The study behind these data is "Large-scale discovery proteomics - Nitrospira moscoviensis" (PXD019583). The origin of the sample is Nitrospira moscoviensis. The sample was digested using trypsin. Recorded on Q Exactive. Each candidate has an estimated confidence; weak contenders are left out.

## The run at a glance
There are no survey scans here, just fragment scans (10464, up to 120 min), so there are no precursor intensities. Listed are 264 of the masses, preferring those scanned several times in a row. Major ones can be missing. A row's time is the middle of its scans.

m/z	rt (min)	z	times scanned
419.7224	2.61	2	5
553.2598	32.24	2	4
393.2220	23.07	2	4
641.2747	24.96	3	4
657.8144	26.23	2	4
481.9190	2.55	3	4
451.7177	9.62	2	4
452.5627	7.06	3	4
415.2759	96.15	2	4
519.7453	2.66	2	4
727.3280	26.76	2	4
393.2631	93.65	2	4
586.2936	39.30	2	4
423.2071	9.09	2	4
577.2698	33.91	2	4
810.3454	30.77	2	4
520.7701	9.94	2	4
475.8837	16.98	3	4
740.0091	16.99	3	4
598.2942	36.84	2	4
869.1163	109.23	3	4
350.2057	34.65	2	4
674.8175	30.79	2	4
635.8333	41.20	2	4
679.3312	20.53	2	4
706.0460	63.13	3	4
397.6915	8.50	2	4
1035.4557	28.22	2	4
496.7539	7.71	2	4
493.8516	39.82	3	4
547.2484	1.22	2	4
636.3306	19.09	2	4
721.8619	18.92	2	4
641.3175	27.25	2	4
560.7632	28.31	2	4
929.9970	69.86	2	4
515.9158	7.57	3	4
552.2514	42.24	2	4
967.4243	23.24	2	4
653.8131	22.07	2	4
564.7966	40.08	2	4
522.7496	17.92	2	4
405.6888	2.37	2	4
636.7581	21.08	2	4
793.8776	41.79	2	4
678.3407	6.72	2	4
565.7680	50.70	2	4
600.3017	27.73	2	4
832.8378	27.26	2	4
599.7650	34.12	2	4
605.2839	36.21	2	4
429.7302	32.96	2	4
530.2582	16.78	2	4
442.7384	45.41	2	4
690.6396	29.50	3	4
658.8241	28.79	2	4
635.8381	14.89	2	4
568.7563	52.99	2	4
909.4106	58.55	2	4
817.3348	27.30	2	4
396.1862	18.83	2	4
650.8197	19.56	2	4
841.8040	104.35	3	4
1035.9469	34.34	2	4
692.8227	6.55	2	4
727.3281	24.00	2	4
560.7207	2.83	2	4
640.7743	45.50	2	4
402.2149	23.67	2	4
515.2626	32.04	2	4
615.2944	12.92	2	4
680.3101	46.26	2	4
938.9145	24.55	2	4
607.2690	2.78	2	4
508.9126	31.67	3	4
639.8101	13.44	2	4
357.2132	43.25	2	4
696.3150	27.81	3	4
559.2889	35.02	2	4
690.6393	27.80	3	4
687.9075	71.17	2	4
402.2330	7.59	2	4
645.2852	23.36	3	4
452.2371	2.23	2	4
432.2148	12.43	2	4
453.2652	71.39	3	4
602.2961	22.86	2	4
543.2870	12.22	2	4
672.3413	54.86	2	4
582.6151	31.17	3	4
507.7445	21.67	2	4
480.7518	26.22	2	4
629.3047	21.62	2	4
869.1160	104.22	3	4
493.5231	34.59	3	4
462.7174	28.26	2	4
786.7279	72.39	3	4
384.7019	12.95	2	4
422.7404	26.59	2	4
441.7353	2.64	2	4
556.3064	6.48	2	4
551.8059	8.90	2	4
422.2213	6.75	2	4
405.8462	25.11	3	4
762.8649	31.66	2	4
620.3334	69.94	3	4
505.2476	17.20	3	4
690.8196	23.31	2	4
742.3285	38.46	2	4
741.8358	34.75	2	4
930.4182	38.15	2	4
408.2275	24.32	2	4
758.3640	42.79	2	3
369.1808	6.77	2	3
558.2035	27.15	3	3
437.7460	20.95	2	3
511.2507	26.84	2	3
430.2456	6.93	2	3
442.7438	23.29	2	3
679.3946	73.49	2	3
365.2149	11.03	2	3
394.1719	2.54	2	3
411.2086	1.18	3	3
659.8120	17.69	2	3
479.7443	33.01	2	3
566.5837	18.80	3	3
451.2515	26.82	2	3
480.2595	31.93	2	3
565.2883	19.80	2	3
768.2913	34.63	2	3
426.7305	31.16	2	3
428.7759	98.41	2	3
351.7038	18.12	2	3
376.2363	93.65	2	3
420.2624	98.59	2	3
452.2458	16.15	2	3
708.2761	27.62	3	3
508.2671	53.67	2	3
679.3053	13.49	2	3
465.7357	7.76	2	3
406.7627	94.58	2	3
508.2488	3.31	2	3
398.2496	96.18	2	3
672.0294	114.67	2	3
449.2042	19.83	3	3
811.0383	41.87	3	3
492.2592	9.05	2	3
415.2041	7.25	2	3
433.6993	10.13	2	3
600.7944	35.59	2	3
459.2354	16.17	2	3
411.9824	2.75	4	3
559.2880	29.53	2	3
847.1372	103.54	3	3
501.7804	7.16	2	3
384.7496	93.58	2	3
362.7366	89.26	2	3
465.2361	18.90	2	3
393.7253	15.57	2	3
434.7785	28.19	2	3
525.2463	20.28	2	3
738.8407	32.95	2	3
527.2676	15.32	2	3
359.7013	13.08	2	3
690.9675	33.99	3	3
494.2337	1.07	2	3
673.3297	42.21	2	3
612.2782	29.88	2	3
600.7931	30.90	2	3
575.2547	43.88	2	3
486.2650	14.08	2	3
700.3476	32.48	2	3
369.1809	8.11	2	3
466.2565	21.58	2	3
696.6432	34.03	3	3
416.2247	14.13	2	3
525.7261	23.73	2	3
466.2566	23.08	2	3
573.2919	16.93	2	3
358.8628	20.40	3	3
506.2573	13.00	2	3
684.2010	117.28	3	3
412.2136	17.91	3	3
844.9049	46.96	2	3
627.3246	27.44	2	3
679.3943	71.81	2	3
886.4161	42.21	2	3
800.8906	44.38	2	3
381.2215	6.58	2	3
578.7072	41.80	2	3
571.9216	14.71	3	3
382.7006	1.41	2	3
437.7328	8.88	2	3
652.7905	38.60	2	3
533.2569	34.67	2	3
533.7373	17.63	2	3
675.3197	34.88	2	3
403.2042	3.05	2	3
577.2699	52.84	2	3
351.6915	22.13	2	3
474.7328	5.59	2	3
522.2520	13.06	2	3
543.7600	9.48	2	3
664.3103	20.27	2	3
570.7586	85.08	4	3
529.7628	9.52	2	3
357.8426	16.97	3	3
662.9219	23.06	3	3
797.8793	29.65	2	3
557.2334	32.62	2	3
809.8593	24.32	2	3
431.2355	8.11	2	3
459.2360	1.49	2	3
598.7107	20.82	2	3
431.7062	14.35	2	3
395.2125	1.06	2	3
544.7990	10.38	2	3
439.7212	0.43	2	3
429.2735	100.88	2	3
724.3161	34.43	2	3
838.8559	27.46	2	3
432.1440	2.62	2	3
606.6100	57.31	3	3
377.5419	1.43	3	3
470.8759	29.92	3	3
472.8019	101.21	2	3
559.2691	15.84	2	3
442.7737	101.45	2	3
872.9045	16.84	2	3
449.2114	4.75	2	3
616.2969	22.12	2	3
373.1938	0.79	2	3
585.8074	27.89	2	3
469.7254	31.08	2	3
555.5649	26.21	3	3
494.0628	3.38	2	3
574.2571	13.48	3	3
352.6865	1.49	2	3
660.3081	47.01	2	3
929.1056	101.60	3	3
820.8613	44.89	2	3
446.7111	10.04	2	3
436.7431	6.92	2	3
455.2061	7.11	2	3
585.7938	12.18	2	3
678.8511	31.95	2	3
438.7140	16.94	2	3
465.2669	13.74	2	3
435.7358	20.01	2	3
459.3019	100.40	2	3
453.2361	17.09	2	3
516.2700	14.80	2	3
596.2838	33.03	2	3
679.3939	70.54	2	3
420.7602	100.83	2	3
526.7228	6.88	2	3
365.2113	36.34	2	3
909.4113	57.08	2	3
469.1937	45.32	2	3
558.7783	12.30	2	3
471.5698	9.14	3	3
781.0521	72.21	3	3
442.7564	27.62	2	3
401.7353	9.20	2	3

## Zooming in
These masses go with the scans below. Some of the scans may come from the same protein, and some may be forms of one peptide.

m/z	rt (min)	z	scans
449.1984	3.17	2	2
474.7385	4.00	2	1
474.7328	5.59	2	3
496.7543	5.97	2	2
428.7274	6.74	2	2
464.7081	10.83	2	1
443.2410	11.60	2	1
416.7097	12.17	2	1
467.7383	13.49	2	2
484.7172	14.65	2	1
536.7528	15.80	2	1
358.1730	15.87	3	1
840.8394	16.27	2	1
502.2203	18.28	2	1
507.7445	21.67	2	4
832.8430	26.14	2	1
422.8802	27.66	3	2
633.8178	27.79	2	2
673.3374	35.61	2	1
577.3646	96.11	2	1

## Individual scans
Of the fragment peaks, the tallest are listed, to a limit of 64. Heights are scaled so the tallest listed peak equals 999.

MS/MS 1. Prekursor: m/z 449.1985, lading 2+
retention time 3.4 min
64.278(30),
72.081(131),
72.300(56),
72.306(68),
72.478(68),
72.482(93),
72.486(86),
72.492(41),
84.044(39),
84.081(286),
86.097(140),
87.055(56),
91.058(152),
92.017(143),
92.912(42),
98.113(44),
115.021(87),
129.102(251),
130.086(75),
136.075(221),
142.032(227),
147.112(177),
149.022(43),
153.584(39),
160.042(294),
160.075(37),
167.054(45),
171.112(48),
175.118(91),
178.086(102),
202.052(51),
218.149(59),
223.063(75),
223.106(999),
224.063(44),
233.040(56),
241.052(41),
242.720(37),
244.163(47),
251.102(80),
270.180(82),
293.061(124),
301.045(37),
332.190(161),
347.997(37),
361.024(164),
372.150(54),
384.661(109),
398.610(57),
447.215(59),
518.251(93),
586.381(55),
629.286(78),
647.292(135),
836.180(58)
What each peak is: 147.112 y1, 332.190 y3, 447.215 y4, 518.251 y5, 647.292 y6, 251.102 b2, 129.102 y1-H2O, 130.086 y1-NH3, 629.286 y6-H2O, 223.106 a2, 372.150 ADGQ internal, 84.044 Imm-E-H2O, 84.081 Imm-K-NH3, 136.075 Imm-Y
Call: SYEADGQK (very high)
Protein: AmmeMemoRadiSam system protein B (NITMOv2_3296, A0A0K2GFQ7)

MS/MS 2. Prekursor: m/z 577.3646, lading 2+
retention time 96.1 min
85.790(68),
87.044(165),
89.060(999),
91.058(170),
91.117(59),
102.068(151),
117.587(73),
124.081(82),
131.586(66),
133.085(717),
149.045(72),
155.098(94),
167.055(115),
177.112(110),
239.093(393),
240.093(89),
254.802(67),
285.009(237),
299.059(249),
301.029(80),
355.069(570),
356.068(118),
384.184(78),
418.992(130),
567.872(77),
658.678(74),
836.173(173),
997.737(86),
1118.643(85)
What each peak is: none
Call: no reliable match

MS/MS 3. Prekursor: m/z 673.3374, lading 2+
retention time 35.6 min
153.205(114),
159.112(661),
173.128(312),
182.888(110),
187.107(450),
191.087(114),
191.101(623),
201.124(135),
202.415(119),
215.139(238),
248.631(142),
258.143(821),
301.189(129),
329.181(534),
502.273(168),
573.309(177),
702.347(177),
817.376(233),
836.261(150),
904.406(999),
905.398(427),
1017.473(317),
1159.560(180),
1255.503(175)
What each peak is: 502.273 y5, 573.309 y6, 702.347 y7, 817.376 y8, 904.406 y9, 1159.560 y12, 187.107 b2, 258.143 b3, 329.181 b4, 159.112 a2, 173.128 IS-CO internal, 201.124 IS internal
Call: SVAAISDEAAQAGR (very high)
Protein: Sulfatase-modifying factor enzyme-like domain-containing protein (NITMOv2_0132, A0A0K2G7I8)

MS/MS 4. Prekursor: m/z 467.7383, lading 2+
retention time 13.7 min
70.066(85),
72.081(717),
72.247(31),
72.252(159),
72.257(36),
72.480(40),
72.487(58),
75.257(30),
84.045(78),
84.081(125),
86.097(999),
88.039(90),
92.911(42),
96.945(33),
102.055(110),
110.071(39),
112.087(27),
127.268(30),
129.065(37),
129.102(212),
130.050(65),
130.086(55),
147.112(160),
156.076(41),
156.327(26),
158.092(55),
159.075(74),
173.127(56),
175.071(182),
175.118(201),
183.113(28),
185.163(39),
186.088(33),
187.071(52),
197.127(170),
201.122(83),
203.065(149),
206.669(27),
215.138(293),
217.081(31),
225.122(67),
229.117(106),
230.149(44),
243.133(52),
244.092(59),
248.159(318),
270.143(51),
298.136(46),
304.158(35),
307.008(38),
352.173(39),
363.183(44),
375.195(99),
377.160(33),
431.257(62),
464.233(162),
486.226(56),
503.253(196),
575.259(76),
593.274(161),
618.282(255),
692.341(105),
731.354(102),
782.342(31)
What each peak is: 147.112 y1, 248.159 y2, 363.183 y3, 464.233 y4, 593.274 y5, 692.341 y6, 243.133 b2, 129.102 y1-H2O, 130.086 y1-NH3, 230.149 y2-H2O, 575.259 y5-H2O, 225.122 b2-H2O, 102.055 a1, 215.138 a2, 201.122 VE-CO internal, 217.081 TD internal, 229.117 VE internal, 72.081 Imm-V, 84.045 Imm-E-H2O, 84.081 Imm-K-NH3, 86.097 Imm-L/I, 88.039 Imm-D
Call: ELVETDTK (very high)
Protein: DNA polymerase III subunit alpha (dnaE, A0A0K2GC83)

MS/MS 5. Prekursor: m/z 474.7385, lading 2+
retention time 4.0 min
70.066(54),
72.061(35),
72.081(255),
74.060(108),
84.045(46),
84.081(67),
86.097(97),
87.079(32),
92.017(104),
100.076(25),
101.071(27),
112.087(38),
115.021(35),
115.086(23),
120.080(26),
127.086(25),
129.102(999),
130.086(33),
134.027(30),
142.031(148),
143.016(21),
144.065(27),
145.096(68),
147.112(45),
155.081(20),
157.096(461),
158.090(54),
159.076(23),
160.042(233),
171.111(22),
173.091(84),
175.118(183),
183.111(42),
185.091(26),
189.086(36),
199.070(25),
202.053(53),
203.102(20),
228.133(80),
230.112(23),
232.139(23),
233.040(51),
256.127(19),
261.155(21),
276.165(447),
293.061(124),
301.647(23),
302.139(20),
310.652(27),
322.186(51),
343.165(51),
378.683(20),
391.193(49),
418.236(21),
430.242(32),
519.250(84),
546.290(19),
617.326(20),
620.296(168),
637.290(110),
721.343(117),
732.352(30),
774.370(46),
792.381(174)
What each peak is: 175.118 y1, 276.165 y2, 391.193 y3, 519.250 y4, 620.296 y5, 310.652 y5++, 721.343 y6, 792.381 y7, 157.096 b2, 228.133 b3, 158.090 y1-NH3, 301.647 y5-H2O++, 302.139 y5-NH3++, 129.102 a2, 145.096 AT-CO internal, 155.081 AT-H2O internal, 171.111 VA internal, 173.091 AT internal, 185.091 TT-H2O internal, 203.102 TT internal, 230.112 TQ internal, 72.081 Imm-V, 74.060 Imm-T, 84.045 Imm-Q-NH3, 101.071 Imm-Q, 112.087 Imm-R-NH3
Call: GVATTQDTR (very high)
Protein: 2-oxoglutarate:ferredoxin oxidoreductase delta subunit (forD, A0A0K2G932)

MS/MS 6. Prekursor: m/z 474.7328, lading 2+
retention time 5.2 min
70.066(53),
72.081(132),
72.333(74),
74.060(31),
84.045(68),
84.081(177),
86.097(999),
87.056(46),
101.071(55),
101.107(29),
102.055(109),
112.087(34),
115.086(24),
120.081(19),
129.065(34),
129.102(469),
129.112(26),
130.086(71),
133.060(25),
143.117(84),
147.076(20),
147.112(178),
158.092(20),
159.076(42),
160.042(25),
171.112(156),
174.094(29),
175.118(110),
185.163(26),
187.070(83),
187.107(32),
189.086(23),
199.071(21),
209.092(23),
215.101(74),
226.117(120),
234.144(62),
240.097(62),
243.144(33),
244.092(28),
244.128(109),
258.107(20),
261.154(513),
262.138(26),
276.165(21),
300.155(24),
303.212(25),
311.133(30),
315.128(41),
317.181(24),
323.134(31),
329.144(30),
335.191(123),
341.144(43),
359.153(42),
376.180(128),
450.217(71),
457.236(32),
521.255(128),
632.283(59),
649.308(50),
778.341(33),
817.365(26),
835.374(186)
What each peak is: 147.112 y1, 234.144 y2, 335.191 y3, 450.217 y4, 521.255 y5, 649.308 y6, 835.374 y8, 171.112 b2, 300.155 b3, 129.102 y1-H2O, 130.086 y1-NH3, 317.181 y3-H2O, 632.283 y6-NH3, 817.365 y8-H2O, 143.117 a2, 159.076 GE-CO internal, 187.070 GE internal, 189.086 TS internal, 240.097 EQ-H2O internal, 258.107 EQ internal, 311.133 EQA-H2O internal, 315.128 GEQ internal, 329.144 EQA internal, 74.060 Imm-T, 84.045 Imm-E-H2O, 84.081 Imm-K-NH3, 86.097 Imm-L/I, 101.071 Imm-Q, 101.107 Imm-K, 102.055 Imm-E
Call: LGEQADTSK (very high)
Protein: Putative Fe(2+)-trafficking protein YggX (NITMOv2_1765, A0A0K2GB59)

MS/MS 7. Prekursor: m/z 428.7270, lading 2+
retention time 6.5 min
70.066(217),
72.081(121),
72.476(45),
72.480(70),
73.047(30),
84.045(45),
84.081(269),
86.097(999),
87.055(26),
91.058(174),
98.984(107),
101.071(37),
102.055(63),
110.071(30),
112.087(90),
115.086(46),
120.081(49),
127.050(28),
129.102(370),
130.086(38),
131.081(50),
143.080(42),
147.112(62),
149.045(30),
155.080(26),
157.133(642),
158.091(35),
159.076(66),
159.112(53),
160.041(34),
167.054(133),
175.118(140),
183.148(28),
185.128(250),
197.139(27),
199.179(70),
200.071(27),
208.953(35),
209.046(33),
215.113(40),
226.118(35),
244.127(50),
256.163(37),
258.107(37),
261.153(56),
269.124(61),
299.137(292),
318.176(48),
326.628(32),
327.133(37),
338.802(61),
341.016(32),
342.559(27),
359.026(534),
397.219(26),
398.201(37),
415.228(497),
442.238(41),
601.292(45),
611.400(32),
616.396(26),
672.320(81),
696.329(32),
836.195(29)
What each peak is: 147.112 y1, 261.153 y2, 318.176 y3, 415.228 y4, 601.292 y6, 672.320 y7, 185.128 b2, 256.163 b3, 129.102 y1-H2O, 130.086 y1-NH3, 244.127 y2-NH3, 397.219 y4-H2O, 398.201 y4-NH3, 157.133 a2, 115.086 AA-CO internal, 143.080 AA internal, 155.080 PG internal, 258.107 AAD internal, 269.124 PGN internal, 70.066 Imm-P, 84.081 Imm-K-NH3, 86.097 Imm-L/I, 87.055 Imm-N
Call: ALAADPGNK (very high)
Protein: Sulfatase-modifying factor enzyme-like domain-containing protein (NITMOv2_0132, A0A0K2G7I8)

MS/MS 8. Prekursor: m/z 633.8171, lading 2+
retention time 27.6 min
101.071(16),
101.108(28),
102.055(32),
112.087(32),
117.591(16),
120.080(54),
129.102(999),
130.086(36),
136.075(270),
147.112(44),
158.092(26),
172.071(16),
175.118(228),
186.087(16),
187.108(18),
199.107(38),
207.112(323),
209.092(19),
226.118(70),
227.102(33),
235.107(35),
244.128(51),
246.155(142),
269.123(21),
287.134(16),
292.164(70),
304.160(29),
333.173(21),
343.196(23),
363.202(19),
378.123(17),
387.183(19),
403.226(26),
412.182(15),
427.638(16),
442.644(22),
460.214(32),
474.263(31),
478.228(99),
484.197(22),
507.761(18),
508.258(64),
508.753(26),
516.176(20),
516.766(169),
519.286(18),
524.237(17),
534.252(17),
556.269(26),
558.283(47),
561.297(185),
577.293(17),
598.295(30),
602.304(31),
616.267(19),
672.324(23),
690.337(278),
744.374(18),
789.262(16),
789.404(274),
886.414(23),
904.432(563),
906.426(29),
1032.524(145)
What each peak is: 175.118 y1, 304.160 y2, 403.226 y3, 474.263 y4, 561.297 y5, 690.337 y6, 789.404 y7, 904.432 y8, 1032.524 y9, 516.766 y9++, 598.295 y10++, 235.107 b2, 363.202 b3, 478.228 b4, 577.293 b5, 158.092 y1-NH3, 287.134 y2-NH3, 672.324 y6-H2O, 886.414 y8-H2O, 507.761 y9-H2O++, 508.258 y9-NH3++, 460.214 b4-H2O, 207.112 a2, 244.128 KD internal, 292.164 YK internal, 343.196 KDV internal, 387.183 VESA internal, 101.108 Imm-K, 102.055 Imm-E, 112.087 Imm-R-NH3, 136.075 Imm-Y
Call: AYKDVESAVER (very high)
Protein: Uncharacterized protein (NITMOv2_0683, A0A0K2G8D9)

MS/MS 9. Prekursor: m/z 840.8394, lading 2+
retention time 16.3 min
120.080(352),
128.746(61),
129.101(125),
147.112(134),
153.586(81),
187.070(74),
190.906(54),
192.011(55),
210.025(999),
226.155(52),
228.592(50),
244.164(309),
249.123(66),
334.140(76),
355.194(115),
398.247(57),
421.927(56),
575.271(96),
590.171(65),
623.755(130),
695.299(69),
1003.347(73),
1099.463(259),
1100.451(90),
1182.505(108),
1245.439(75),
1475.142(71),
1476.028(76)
What each peak is: 147.112 y1, 244.164 y2, 575.271 y5, 1099.463 y10, 623.755 y11++, 187.070 b2, 334.140 b3, 129.101 y1-H2O, 226.155 y2-H2O, 355.194 y3-H2O, 695.299 y6-NH3, 1182.505 y11-CH4SO, 249.123 FT internal, 120.080 Imm-F
Call: GEFTM[Oxidation]GSNEHSDEPK (very high)
Protein: Sulfatase-modifying factor enzyme-like domain-containing protein (NITMOv2_0132, A0A0K2G7I8)

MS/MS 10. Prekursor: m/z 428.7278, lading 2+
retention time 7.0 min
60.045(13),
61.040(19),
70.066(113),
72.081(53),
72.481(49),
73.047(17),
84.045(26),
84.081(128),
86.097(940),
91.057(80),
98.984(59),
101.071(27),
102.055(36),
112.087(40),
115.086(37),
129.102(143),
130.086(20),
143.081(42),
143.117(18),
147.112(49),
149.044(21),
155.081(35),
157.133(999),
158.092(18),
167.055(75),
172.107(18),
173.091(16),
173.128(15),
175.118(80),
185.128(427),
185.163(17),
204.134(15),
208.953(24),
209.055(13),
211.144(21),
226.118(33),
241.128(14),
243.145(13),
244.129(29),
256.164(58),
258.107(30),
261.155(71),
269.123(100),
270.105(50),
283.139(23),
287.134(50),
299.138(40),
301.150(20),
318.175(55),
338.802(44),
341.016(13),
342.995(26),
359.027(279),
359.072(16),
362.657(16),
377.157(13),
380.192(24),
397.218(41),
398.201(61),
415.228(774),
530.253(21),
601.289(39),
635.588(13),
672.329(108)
Same precursor as scan 7 and at about the same time. Recurring here: scan 7's b2, b3, y1, y2, y3, y4, y6 and y7.
What each peak is: 147.112 y1, 261.155 y2, 318.175 y3, 415.228 y4, 530.253 y5, 601.289 y6, 301.150 y6++, 672.329 y7, 185.128 b2, 256.164 b3, 129.102 y1-H2O, 130.086 y1-NH3, 243.145 y2-H2O, 244.129 y2-NH3, 397.218 y4-H2O, 398.201 y4-NH3, 157.133 a2, 115.086 AA-CO internal, 143.081 AA internal, 155.081 PG internal, 258.107 AAD internal, 269.123 PGN internal, 270.105 DPG internal, 70.066 Imm-P, 84.081 Imm-K-NH3, 86.097 Imm-L/I
Call: ALAADPGNK (very high)
Protein: Sulfatase-modifying factor enzyme-like domain-containing protein (NITMOv2_0132, A0A0K2G7I8)

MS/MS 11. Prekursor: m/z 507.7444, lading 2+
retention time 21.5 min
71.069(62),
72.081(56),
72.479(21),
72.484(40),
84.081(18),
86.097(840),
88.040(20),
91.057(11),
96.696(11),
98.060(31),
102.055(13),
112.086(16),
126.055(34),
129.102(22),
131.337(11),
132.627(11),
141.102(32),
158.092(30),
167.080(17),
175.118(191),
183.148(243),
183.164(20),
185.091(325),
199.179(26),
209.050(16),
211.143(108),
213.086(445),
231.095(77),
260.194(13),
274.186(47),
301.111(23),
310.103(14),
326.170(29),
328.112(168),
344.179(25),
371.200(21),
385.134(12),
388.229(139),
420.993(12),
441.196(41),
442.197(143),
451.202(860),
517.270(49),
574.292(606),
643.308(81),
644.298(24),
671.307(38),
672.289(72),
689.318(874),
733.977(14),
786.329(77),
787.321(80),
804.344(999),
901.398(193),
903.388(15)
What each peak is: 175.118 y1, 274.186 y2, 388.229 y3, 517.270 y4, 574.292 y5, 689.318 y6, 804.344 y7, 901.398 y8, 451.202 y8++, 211.143 b2, 326.170 b3, 441.196 b4, 158.092 y1-NH3, 371.200 y3-NH3, 671.307 y6-H2O, 672.289 y6-NH3, 786.329 y7-H2O, 787.321 y7-NH3, 442.197 y8-H2O++, 183.148 a2, 185.091 PD-CO internal, 213.086 PD internal, 301.111 GEN internal, 328.112 PDN[Deamidated] internal, 385.134 PDN[Deamidated]G internal, 72.081 Imm-V, 86.097 Imm-L/I, 88.040 Imm-D, 102.055 Imm-E, 112.086 Imm-R-NH3
Call: LPDN[Deamidated]GENVR (very high)
Protein: 2-oxoglutarate:ferredoxin oxidoreductase delta subunit (forD, A0A0K2G932)

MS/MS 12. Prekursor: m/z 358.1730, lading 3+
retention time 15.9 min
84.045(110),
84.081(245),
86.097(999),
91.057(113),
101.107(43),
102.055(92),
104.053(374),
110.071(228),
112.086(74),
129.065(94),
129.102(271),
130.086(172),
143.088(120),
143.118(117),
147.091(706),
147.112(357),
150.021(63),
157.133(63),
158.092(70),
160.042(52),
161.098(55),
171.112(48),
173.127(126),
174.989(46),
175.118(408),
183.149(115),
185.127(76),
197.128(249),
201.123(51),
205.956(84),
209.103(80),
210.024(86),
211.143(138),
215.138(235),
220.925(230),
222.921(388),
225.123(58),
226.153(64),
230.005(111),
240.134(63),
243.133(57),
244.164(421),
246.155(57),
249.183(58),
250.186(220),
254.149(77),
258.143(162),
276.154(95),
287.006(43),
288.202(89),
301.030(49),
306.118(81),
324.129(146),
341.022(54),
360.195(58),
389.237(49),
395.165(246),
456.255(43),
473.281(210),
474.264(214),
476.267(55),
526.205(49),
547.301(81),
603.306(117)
What each peak is: 147.112 y1, 276.154 y2, 389.237 y3, 476.267 y4, 547.301 y5, 209.103 b2, 324.129 b3, 395.165 b4, 526.205 b5, 129.102 y1-H2O, 130.086 y1-NH3, 258.143 y2-H2O, 306.118 b3-H2O, 84.045 Imm-E-H2O, 84.081 Imm-K-NH3, 86.097 Imm-L/I, 101.107 Imm-K, 102.055 Imm-E, 104.053 Imm-M, 110.071 Imm-H
Call: HADAMASIEK (very high)
Protein: Sulfatase-modifying factor enzyme-like domain-containing protein (NITMOv2_0132, A0A0K2G7I8)

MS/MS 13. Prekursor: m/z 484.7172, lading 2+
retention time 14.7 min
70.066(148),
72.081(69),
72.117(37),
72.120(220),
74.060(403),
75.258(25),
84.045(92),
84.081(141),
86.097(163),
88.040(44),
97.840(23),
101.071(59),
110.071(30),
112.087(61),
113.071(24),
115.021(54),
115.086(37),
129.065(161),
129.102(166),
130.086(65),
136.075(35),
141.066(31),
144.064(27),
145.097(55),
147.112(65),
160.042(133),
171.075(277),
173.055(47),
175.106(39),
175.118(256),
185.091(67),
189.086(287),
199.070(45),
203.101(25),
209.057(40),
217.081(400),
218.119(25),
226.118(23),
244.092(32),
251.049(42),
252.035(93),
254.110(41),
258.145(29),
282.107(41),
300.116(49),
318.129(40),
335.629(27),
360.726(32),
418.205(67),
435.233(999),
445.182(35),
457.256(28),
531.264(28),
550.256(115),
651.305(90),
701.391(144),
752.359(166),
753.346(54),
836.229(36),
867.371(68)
What each peak is: 175.118 y1, 435.233 y3, 550.256 y4, 651.305 y5, 752.359 y6, 867.371 y7, 217.081 b2, 318.129 b3, 418.205 y3-NH3, 199.070 b2-H2O, 300.116 b3-H2O, 74.060 a1, 189.086 a2, 175.106 TT-CO internal, 185.091 TT-H2O internal, 203.101 TT internal, 70.066 Imm-P, 88.040 Imm-D, 112.087 Imm-R-NH3, 136.075 Imm-Y
Call: TDTTDPYR (very high)
Protein: Sirohydrochlorin cobaltochelatase (NITMOv2_0146, A0A0K2G6I7)

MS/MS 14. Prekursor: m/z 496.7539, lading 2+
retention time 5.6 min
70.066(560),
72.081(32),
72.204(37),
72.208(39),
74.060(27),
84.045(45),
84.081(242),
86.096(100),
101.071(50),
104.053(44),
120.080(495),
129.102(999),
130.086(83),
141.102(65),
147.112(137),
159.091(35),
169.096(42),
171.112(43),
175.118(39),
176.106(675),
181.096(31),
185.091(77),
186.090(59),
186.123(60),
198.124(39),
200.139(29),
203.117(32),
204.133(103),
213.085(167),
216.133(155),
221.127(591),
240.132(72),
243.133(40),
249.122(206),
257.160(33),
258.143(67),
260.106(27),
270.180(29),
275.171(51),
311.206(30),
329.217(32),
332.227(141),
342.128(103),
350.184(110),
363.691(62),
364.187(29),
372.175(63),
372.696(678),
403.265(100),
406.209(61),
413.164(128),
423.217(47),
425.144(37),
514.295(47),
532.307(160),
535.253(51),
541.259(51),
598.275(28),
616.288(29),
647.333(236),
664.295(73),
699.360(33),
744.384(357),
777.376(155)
What each peak is: 147.112 y1, 275.171 y2, 406.209 y3, 535.253 y4, 664.295 y5, 777.376 y6, 216.133 b2, 329.217 b3, 129.102 y1-H2O, 130.086 y1-NH3, 257.160 y2-H2O, 258.143 y2-NH3, 198.124 b2-H2O, 311.206 b3-H2O, 84.045 Imm-E-H2O, 84.081 Imm-K-NH3, 86.096 Imm-L/I, 101.071 Imm-Q, 104.053 Imm-M
Call: SKIEEMQK (high)
Protein: histidine kinase (NITMOv2_0153, A0A0K2G6M1)

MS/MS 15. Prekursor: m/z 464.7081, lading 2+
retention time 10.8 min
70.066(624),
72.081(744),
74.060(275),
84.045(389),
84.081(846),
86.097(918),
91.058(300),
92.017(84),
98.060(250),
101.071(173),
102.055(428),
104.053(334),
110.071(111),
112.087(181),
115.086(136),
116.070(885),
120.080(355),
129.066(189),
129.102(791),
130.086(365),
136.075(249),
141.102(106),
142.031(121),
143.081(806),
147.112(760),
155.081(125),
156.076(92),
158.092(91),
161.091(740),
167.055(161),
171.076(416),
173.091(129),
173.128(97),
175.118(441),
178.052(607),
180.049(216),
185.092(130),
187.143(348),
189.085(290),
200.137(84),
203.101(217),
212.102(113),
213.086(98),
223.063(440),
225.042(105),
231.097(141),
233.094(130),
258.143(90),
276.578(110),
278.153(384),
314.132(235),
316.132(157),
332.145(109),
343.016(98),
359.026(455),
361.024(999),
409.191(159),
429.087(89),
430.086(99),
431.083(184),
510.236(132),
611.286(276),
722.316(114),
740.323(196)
What each peak is: 147.112 y1, 278.153 y2, 409.191 y3, 510.236 y4, 611.286 y5, 740.323 y6, 189.085 b2, 129.102 y1-H2O, 130.086 y1-NH3, 722.316 y6-H2O, 171.076 b2-H2O, 161.091 a2, 314.132 TET-H2O internal, 332.145 TET internal, 74.060 Imm-T, 84.045 Imm-E-H2O, 84.081 Imm-K-NH3, 102.055 Imm-E, 104.053 Imm-M
Call: STETTMMK (very high)
Protein: Putative Quercetin 2,3-dioxygenase (NITMOv2_0011, A0A0K2G6A6)

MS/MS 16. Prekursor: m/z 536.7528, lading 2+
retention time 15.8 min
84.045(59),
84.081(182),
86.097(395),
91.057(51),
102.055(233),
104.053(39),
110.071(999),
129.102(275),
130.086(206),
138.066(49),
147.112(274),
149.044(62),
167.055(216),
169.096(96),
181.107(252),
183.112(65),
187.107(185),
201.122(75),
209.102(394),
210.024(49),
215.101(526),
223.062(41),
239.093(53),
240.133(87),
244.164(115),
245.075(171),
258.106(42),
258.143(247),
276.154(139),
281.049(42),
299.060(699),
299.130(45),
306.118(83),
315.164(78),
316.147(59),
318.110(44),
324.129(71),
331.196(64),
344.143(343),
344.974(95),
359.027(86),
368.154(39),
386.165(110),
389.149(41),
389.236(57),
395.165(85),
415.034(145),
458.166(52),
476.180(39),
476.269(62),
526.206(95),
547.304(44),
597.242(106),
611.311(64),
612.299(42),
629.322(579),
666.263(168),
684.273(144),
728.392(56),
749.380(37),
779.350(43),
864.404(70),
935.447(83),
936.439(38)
The same neutral mass as scan 12, at another charge and at about the same time. Recurring here: that scan's b3, b4, b5, y1, y2, y3, y4 and y5.
What each peak is: 147.112 y1, 276.154 y2, 389.236 y3, 476.269 y4, 547.304 y5, 749.380 y7, 864.404 y8, 935.447 y9, 209.102 b2, 324.129 b3, 395.165 b4, 526.206 b5, 597.242 b6, 684.273 b7, 129.102 y1-H2O, 130.086 y1-NH3, 258.143 y2-H2O, 306.118 b3-H2O, 666.263 b7-H2O, 779.350 b8-H2O, 181.107 a2, 183.112 SI-H2O internal, 201.122 SI internal, 258.106 ADA internal, 318.110 DAM internal, 389.149 ADAM internal, 84.045 Imm-E-H2O, 84.081 Imm-K-NH3, 86.097 Imm-L/I, 102.055 Imm-E, 104.053 Imm-M, 110.071 Imm-H
Call: HADAMASIEK (high)
Protein: Sulfatase-modifying factor enzyme-like domain-containing protein (NITMOv2_0132, A0A0K2G7I8)
Apparently also in the isolation window: VDEVPSNSPK (2+, m/z 536.27): 215.101 b2, 244.164 y2, 331.196 y3, 344.143 b3, 629.322 y6, 728.392 y7

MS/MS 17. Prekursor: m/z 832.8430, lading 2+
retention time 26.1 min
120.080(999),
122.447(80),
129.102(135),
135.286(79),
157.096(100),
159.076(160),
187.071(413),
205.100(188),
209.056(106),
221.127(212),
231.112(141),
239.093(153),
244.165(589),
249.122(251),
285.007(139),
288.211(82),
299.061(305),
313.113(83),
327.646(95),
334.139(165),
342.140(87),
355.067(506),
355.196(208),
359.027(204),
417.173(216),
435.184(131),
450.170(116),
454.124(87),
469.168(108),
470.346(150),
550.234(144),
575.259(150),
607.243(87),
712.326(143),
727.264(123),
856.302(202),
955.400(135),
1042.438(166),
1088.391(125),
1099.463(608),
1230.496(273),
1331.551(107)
Compared with scan 9, this peptide measures about 15.99 Da lighter. Recurring here: that scan's b2, b3, y2, y5 and y10.
What each peak is: 244.165 y2, 575.259 y5, 712.326 y6, 955.400 y8, 1042.438 y9, 1099.463 y10, 550.234 y10++, 1230.496 y11, 1331.551 y12, 187.071 b2, 334.139 b3, 435.184 b4, 129.102 y1-H2O, 355.196 y3-H2O, 607.243 y11-NH3++, 417.173 b4-H2O, 159.076 a2, 221.127 FT-CO internal, 231.112 FT-H2O internal, 249.122 FT internal, 469.168 EHSD internal, 120.080 Imm-F
Call: GEFTMGSNEHSDEPK (very high)
Protein: Sulfatase-modifying factor enzyme-like domain-containing protein (NITMOv2_0132, A0A0K2G7I8)

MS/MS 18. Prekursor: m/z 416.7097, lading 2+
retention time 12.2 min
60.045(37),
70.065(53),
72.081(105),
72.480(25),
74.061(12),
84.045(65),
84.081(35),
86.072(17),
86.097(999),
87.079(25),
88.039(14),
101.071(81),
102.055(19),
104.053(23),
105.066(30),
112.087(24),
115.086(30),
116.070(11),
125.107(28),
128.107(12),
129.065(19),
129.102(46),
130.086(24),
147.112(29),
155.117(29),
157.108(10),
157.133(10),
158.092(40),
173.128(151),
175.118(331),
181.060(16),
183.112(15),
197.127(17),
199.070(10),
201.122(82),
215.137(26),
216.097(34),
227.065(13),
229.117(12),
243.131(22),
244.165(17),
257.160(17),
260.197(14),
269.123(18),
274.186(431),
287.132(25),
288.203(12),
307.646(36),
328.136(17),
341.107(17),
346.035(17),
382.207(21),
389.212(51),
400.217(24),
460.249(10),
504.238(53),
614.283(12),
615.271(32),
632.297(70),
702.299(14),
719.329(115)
What each peak is: 175.118 y1, 274.186 y2, 389.212 y3, 504.238 y4, 632.297 y5, 719.329 y6, 201.122 b2, 157.108 y1-H2O, 158.092 y1-NH3, 257.160 y2-NH3, 614.283 y5-H2O, 615.271 y5-NH3, 307.646 y5-H2O++, 702.299 y6-NH3, 183.112 b2-H2O, 173.128 a2, 216.097 SQ internal, 60.045 Imm-S, 72.081 Imm-V, 84.045 Imm-Q-NH3, 86.097 Imm-L/I, 88.039 Imm-D, 101.071 Imm-Q, 112.087 Imm-R-NH3
Call: LSQDDVR (very high)
Protein: Lipoprotein SmpA/OmlA domain-containing protein (NITMOv2_4805, A0A0K2GJP1)

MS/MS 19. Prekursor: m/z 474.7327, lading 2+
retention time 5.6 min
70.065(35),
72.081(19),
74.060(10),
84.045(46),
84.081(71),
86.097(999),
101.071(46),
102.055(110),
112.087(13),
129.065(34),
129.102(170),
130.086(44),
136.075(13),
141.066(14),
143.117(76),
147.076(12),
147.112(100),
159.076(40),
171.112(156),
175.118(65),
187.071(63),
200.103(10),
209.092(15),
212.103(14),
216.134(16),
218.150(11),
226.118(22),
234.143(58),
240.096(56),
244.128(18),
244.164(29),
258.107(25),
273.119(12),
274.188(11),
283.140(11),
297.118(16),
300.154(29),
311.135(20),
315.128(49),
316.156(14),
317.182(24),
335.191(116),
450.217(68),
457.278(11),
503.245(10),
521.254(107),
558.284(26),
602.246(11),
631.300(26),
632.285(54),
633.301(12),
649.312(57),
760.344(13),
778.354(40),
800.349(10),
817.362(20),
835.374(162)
The same precursor as scan 6 and at about the same time. The peaks in common include that scan's b3, y1, y2, y3, y4, y5, y6 and y8.
What each peak is: 147.112 y1, 234.143 y2, 335.191 y3, 450.217 y4, 521.254 y5, 649.312 y6, 778.354 y7, 835.374 y8, 171.112 b2, 300.154 b3, 129.102 y1-H2O, 130.086 y1-NH3, 216.134 y2-H2O, 317.182 y3-H2O, 503.245 y5-H2O, 631.300 y6-H2O, 632.285 y6-NH3, 316.156 y6-H2O++, 760.344 y7-H2O, 817.362 y8-H2O, 143.117 a2, 159.076 GE-CO internal, 187.071 GE internal, 200.103 QA internal, 240.096 EQ-H2O internal, 258.107 EQ internal, 297.118 GEQ-H2O internal, 315.128 GEQ internal, 74.060 Imm-T, 84.045 Imm-E-H2O, 84.081 Imm-K-NH3, 86.097 Imm-L/I, 101.071 Imm-Q, 102.055 Imm-E
Call: LGEQADTSK (very high)
Protein: Putative Fe(2+)-trafficking protein YggX (NITMOv2_1765, A0A0K2GB59)

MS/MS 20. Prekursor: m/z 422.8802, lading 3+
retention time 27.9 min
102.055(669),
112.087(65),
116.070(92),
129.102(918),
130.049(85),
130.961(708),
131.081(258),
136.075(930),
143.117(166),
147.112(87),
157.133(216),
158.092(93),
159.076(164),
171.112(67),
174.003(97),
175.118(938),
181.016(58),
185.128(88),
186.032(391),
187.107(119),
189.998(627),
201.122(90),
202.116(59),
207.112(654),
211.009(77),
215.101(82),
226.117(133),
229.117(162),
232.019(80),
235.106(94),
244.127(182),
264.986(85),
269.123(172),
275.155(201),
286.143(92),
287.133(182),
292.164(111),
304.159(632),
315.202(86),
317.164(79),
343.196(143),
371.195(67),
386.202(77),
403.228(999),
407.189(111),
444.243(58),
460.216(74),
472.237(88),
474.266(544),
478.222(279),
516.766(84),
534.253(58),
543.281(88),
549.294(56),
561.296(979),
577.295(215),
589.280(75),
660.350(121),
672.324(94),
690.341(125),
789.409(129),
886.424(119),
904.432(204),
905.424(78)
The same neutral mass as scan 8, at another charge and at about the same time. The peaks in common include scan 8's y2, y3, y4, y5, y6, y7, y8 and y9++.
What each peak is: 175.118 y1, 304.159 y2, 403.228 y3, 202.116 y3++, 474.266 y4, 561.296 y5, 690.341 y6, 789.409 y7, 904.432 y8, 516.766 y9++, 235.106 b2, 478.222 b4, 577.295 b5, 158.092 y1-NH3, 287.133 y2-NH3, 386.202 y3-NH3, 543.281 y5-H2O, 672.324 y6-H2O, 886.424 y8-H2O, 460.216 b4-H2O, 207.112 a2, 131.081 SA-CO internal, 143.117 AV-CO internal, 159.076 SA internal, 171.112 AV internal, 187.107 DV-CO internal, 201.122 VE-CO internal, 215.101 DV internal, 229.117 VE internal, 244.127 KD internal, 292.164 YK internal, 343.196 KDV internal, 407.189 YKD internal, 472.237 KDVE internal, 102.055 Imm-E, 112.087 Imm-R-NH3, 136.075 Imm-Y
Call: AYKDVESAVER (very high)
Protein: Uncharacterized protein (NITMOv2_0683, A0A0K2G8D9)

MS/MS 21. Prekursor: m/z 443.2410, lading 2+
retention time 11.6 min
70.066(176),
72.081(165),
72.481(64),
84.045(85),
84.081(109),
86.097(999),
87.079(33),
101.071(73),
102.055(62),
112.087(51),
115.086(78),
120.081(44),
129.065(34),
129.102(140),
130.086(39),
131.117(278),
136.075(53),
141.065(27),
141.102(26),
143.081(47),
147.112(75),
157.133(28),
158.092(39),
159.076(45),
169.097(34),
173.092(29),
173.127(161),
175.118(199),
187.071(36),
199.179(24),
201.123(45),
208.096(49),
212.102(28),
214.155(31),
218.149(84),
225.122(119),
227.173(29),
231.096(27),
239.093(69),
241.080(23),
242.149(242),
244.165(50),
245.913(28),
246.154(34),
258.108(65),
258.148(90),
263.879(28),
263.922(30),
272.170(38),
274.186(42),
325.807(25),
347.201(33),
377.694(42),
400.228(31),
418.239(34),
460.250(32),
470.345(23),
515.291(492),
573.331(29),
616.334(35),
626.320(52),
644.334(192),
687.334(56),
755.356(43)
What each peak is: 175.118 y1, 246.154 y2, 347.201 y3, 418.239 y4, 515.291 y5, 258.148 y5++, 644.334 y6, 242.149 b2, 158.092 y1-NH3, 400.228 y4-H2O, 626.320 y6-H2O, 377.694 y7-H2O++, 225.122 b2-NH3, 214.155 a2, 141.102 PA-CO internal, 169.097 PA internal, 173.092 AT internal, 258.108 QE internal, 70.066 Imm-P, 84.045 Imm-E-H2O, 86.097 Imm-L/I, 101.071 Imm-Q, 102.055 Imm-E, 112.087 Imm-R-NH3
Call: LQEPATAR (very high)
Protein: Cytokinin riboside 5'-monophosphate phosphoribohydrolase (NITMOv2_0243, A0A0K2G7T9)

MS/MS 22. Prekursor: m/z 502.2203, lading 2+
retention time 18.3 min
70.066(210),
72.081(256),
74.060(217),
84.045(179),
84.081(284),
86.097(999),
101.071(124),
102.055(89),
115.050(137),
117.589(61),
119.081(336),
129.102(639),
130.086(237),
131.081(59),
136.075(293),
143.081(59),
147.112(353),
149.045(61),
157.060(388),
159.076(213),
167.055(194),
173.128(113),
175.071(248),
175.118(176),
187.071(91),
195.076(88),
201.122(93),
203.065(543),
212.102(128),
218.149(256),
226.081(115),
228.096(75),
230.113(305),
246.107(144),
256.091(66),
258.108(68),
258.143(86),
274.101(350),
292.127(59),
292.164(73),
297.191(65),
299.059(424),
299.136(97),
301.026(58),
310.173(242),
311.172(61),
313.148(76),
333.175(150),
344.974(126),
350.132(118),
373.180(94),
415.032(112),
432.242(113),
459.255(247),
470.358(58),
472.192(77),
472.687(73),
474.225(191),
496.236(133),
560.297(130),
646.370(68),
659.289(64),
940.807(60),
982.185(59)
What each peak is: 147.112 y1, 310.173 y2, 496.236 y4, 203.065 b2, 274.101 b3, 129.102 y1-H2O, 130.086 y1-NH3, 292.164 y2-H2O, 256.091 b3-H2O, 175.071 a2, 246.107 a3, 258.108 DAA internal, 292.127 AYG internal, 350.132 YGE internal, 84.045 Imm-E-H2O, 84.081 Imm-K-NH3, 102.055 Imm-E, 136.075 Imm-Y
Call: SDAAYGEYK (very high)
Protein: inorganic diphosphatase (ppa, A0A0K2GBL8)

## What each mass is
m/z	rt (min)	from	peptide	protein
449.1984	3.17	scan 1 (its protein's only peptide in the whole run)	SYEADGQK	AmmeMemoRadiSam system protein B (A0A0K2GFQ7) (rests on one peptide)
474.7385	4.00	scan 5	GVATTQDTR	forD
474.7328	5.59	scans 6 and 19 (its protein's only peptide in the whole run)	LGEQADTSK	Putative Fe(2+)-trafficking protein YggX (A0A0K2GB59) (rests on one peptide)
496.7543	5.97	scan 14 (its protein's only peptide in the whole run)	SKIEEMQK	histidine kinase (A0A0K2G6M1) (rests on one peptide)
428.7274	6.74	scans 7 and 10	ALAADPGNK	Sulfatase-modifying factor enzyme-like domain-containing protein (A0A0K2G7I8)
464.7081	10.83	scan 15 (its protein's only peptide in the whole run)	STETTMMK	Putative Quercetin 2,3-dioxygenase (A0A0K2G6A6) (rests on one peptide)
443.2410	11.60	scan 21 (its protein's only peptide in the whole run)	LQEPATAR	Cytokinin riboside 5'-monophosphate phosphoribohydrolase (A0A0K2G7T9) (rests on one peptide)
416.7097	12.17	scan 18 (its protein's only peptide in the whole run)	LSQDDVR	Lipoprotein SmpA/OmlA domain-containing protein (A0A0K2GJP1) (rests on one peptide)
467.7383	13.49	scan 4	ELVETDTK	dnaE
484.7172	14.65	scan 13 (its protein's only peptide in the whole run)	TDTTDPYR	Sirohydrochlorin cobaltochelatase (A0A0K2G6I7) (rests on one peptide)
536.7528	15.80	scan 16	HADAMASIEK	Sulfatase-modifying factor enzyme-like domain-containing protein (A0A0K2G7I8)
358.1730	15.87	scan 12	HADAMASIEK	Sulfatase-modifying factor enzyme-like domain-containing protein (A0A0K2G7I8)
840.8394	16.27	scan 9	GEFTM[Oxidation]GSNEHSDEPK	Sulfatase-modifying factor enzyme-like domain-containing protein (A0A0K2G7I8)
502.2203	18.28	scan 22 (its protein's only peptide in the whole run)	SDAAYGEYK	ppa (rests on one peptide)
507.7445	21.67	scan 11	LPDN[Deamidated]GENVR	forD
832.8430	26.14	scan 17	GEFTMGSNEHSDEPK	Sulfatase-modifying factor enzyme-like domain-containing protein (A0A0K2G7I8)
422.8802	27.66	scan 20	AYKDVESAVER	Uncharacterized protein (A0A0K2G8D9)
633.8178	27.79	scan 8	AYKDVESAVER	Uncharacterized protein (A0A0K2G8D9)
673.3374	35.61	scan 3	SVAAISDEAAQAGR	Sulfatase-modifying factor enzyme-like domain-containing protein (A0A0K2G7I8)
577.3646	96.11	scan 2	unknown	-

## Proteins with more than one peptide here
- Scans 3, 7, 9, 10, 12, 16 and 17: 4 peptides of Sulfatase-modifying factor enzyme-like domain-containing protein (NITMOv2_0132, A0A0K2G7I8). These scans cover residues 41-55, 259-272 and 287-305 of its 321 residues.
- Scans 5 and 11: 2 peptides of 2-oxoglutarate:ferredoxin oxidoreductase delta subunit (forD, A0A0K2G932). These scans cover residues 2-10 and 204-212 of its 256 residues.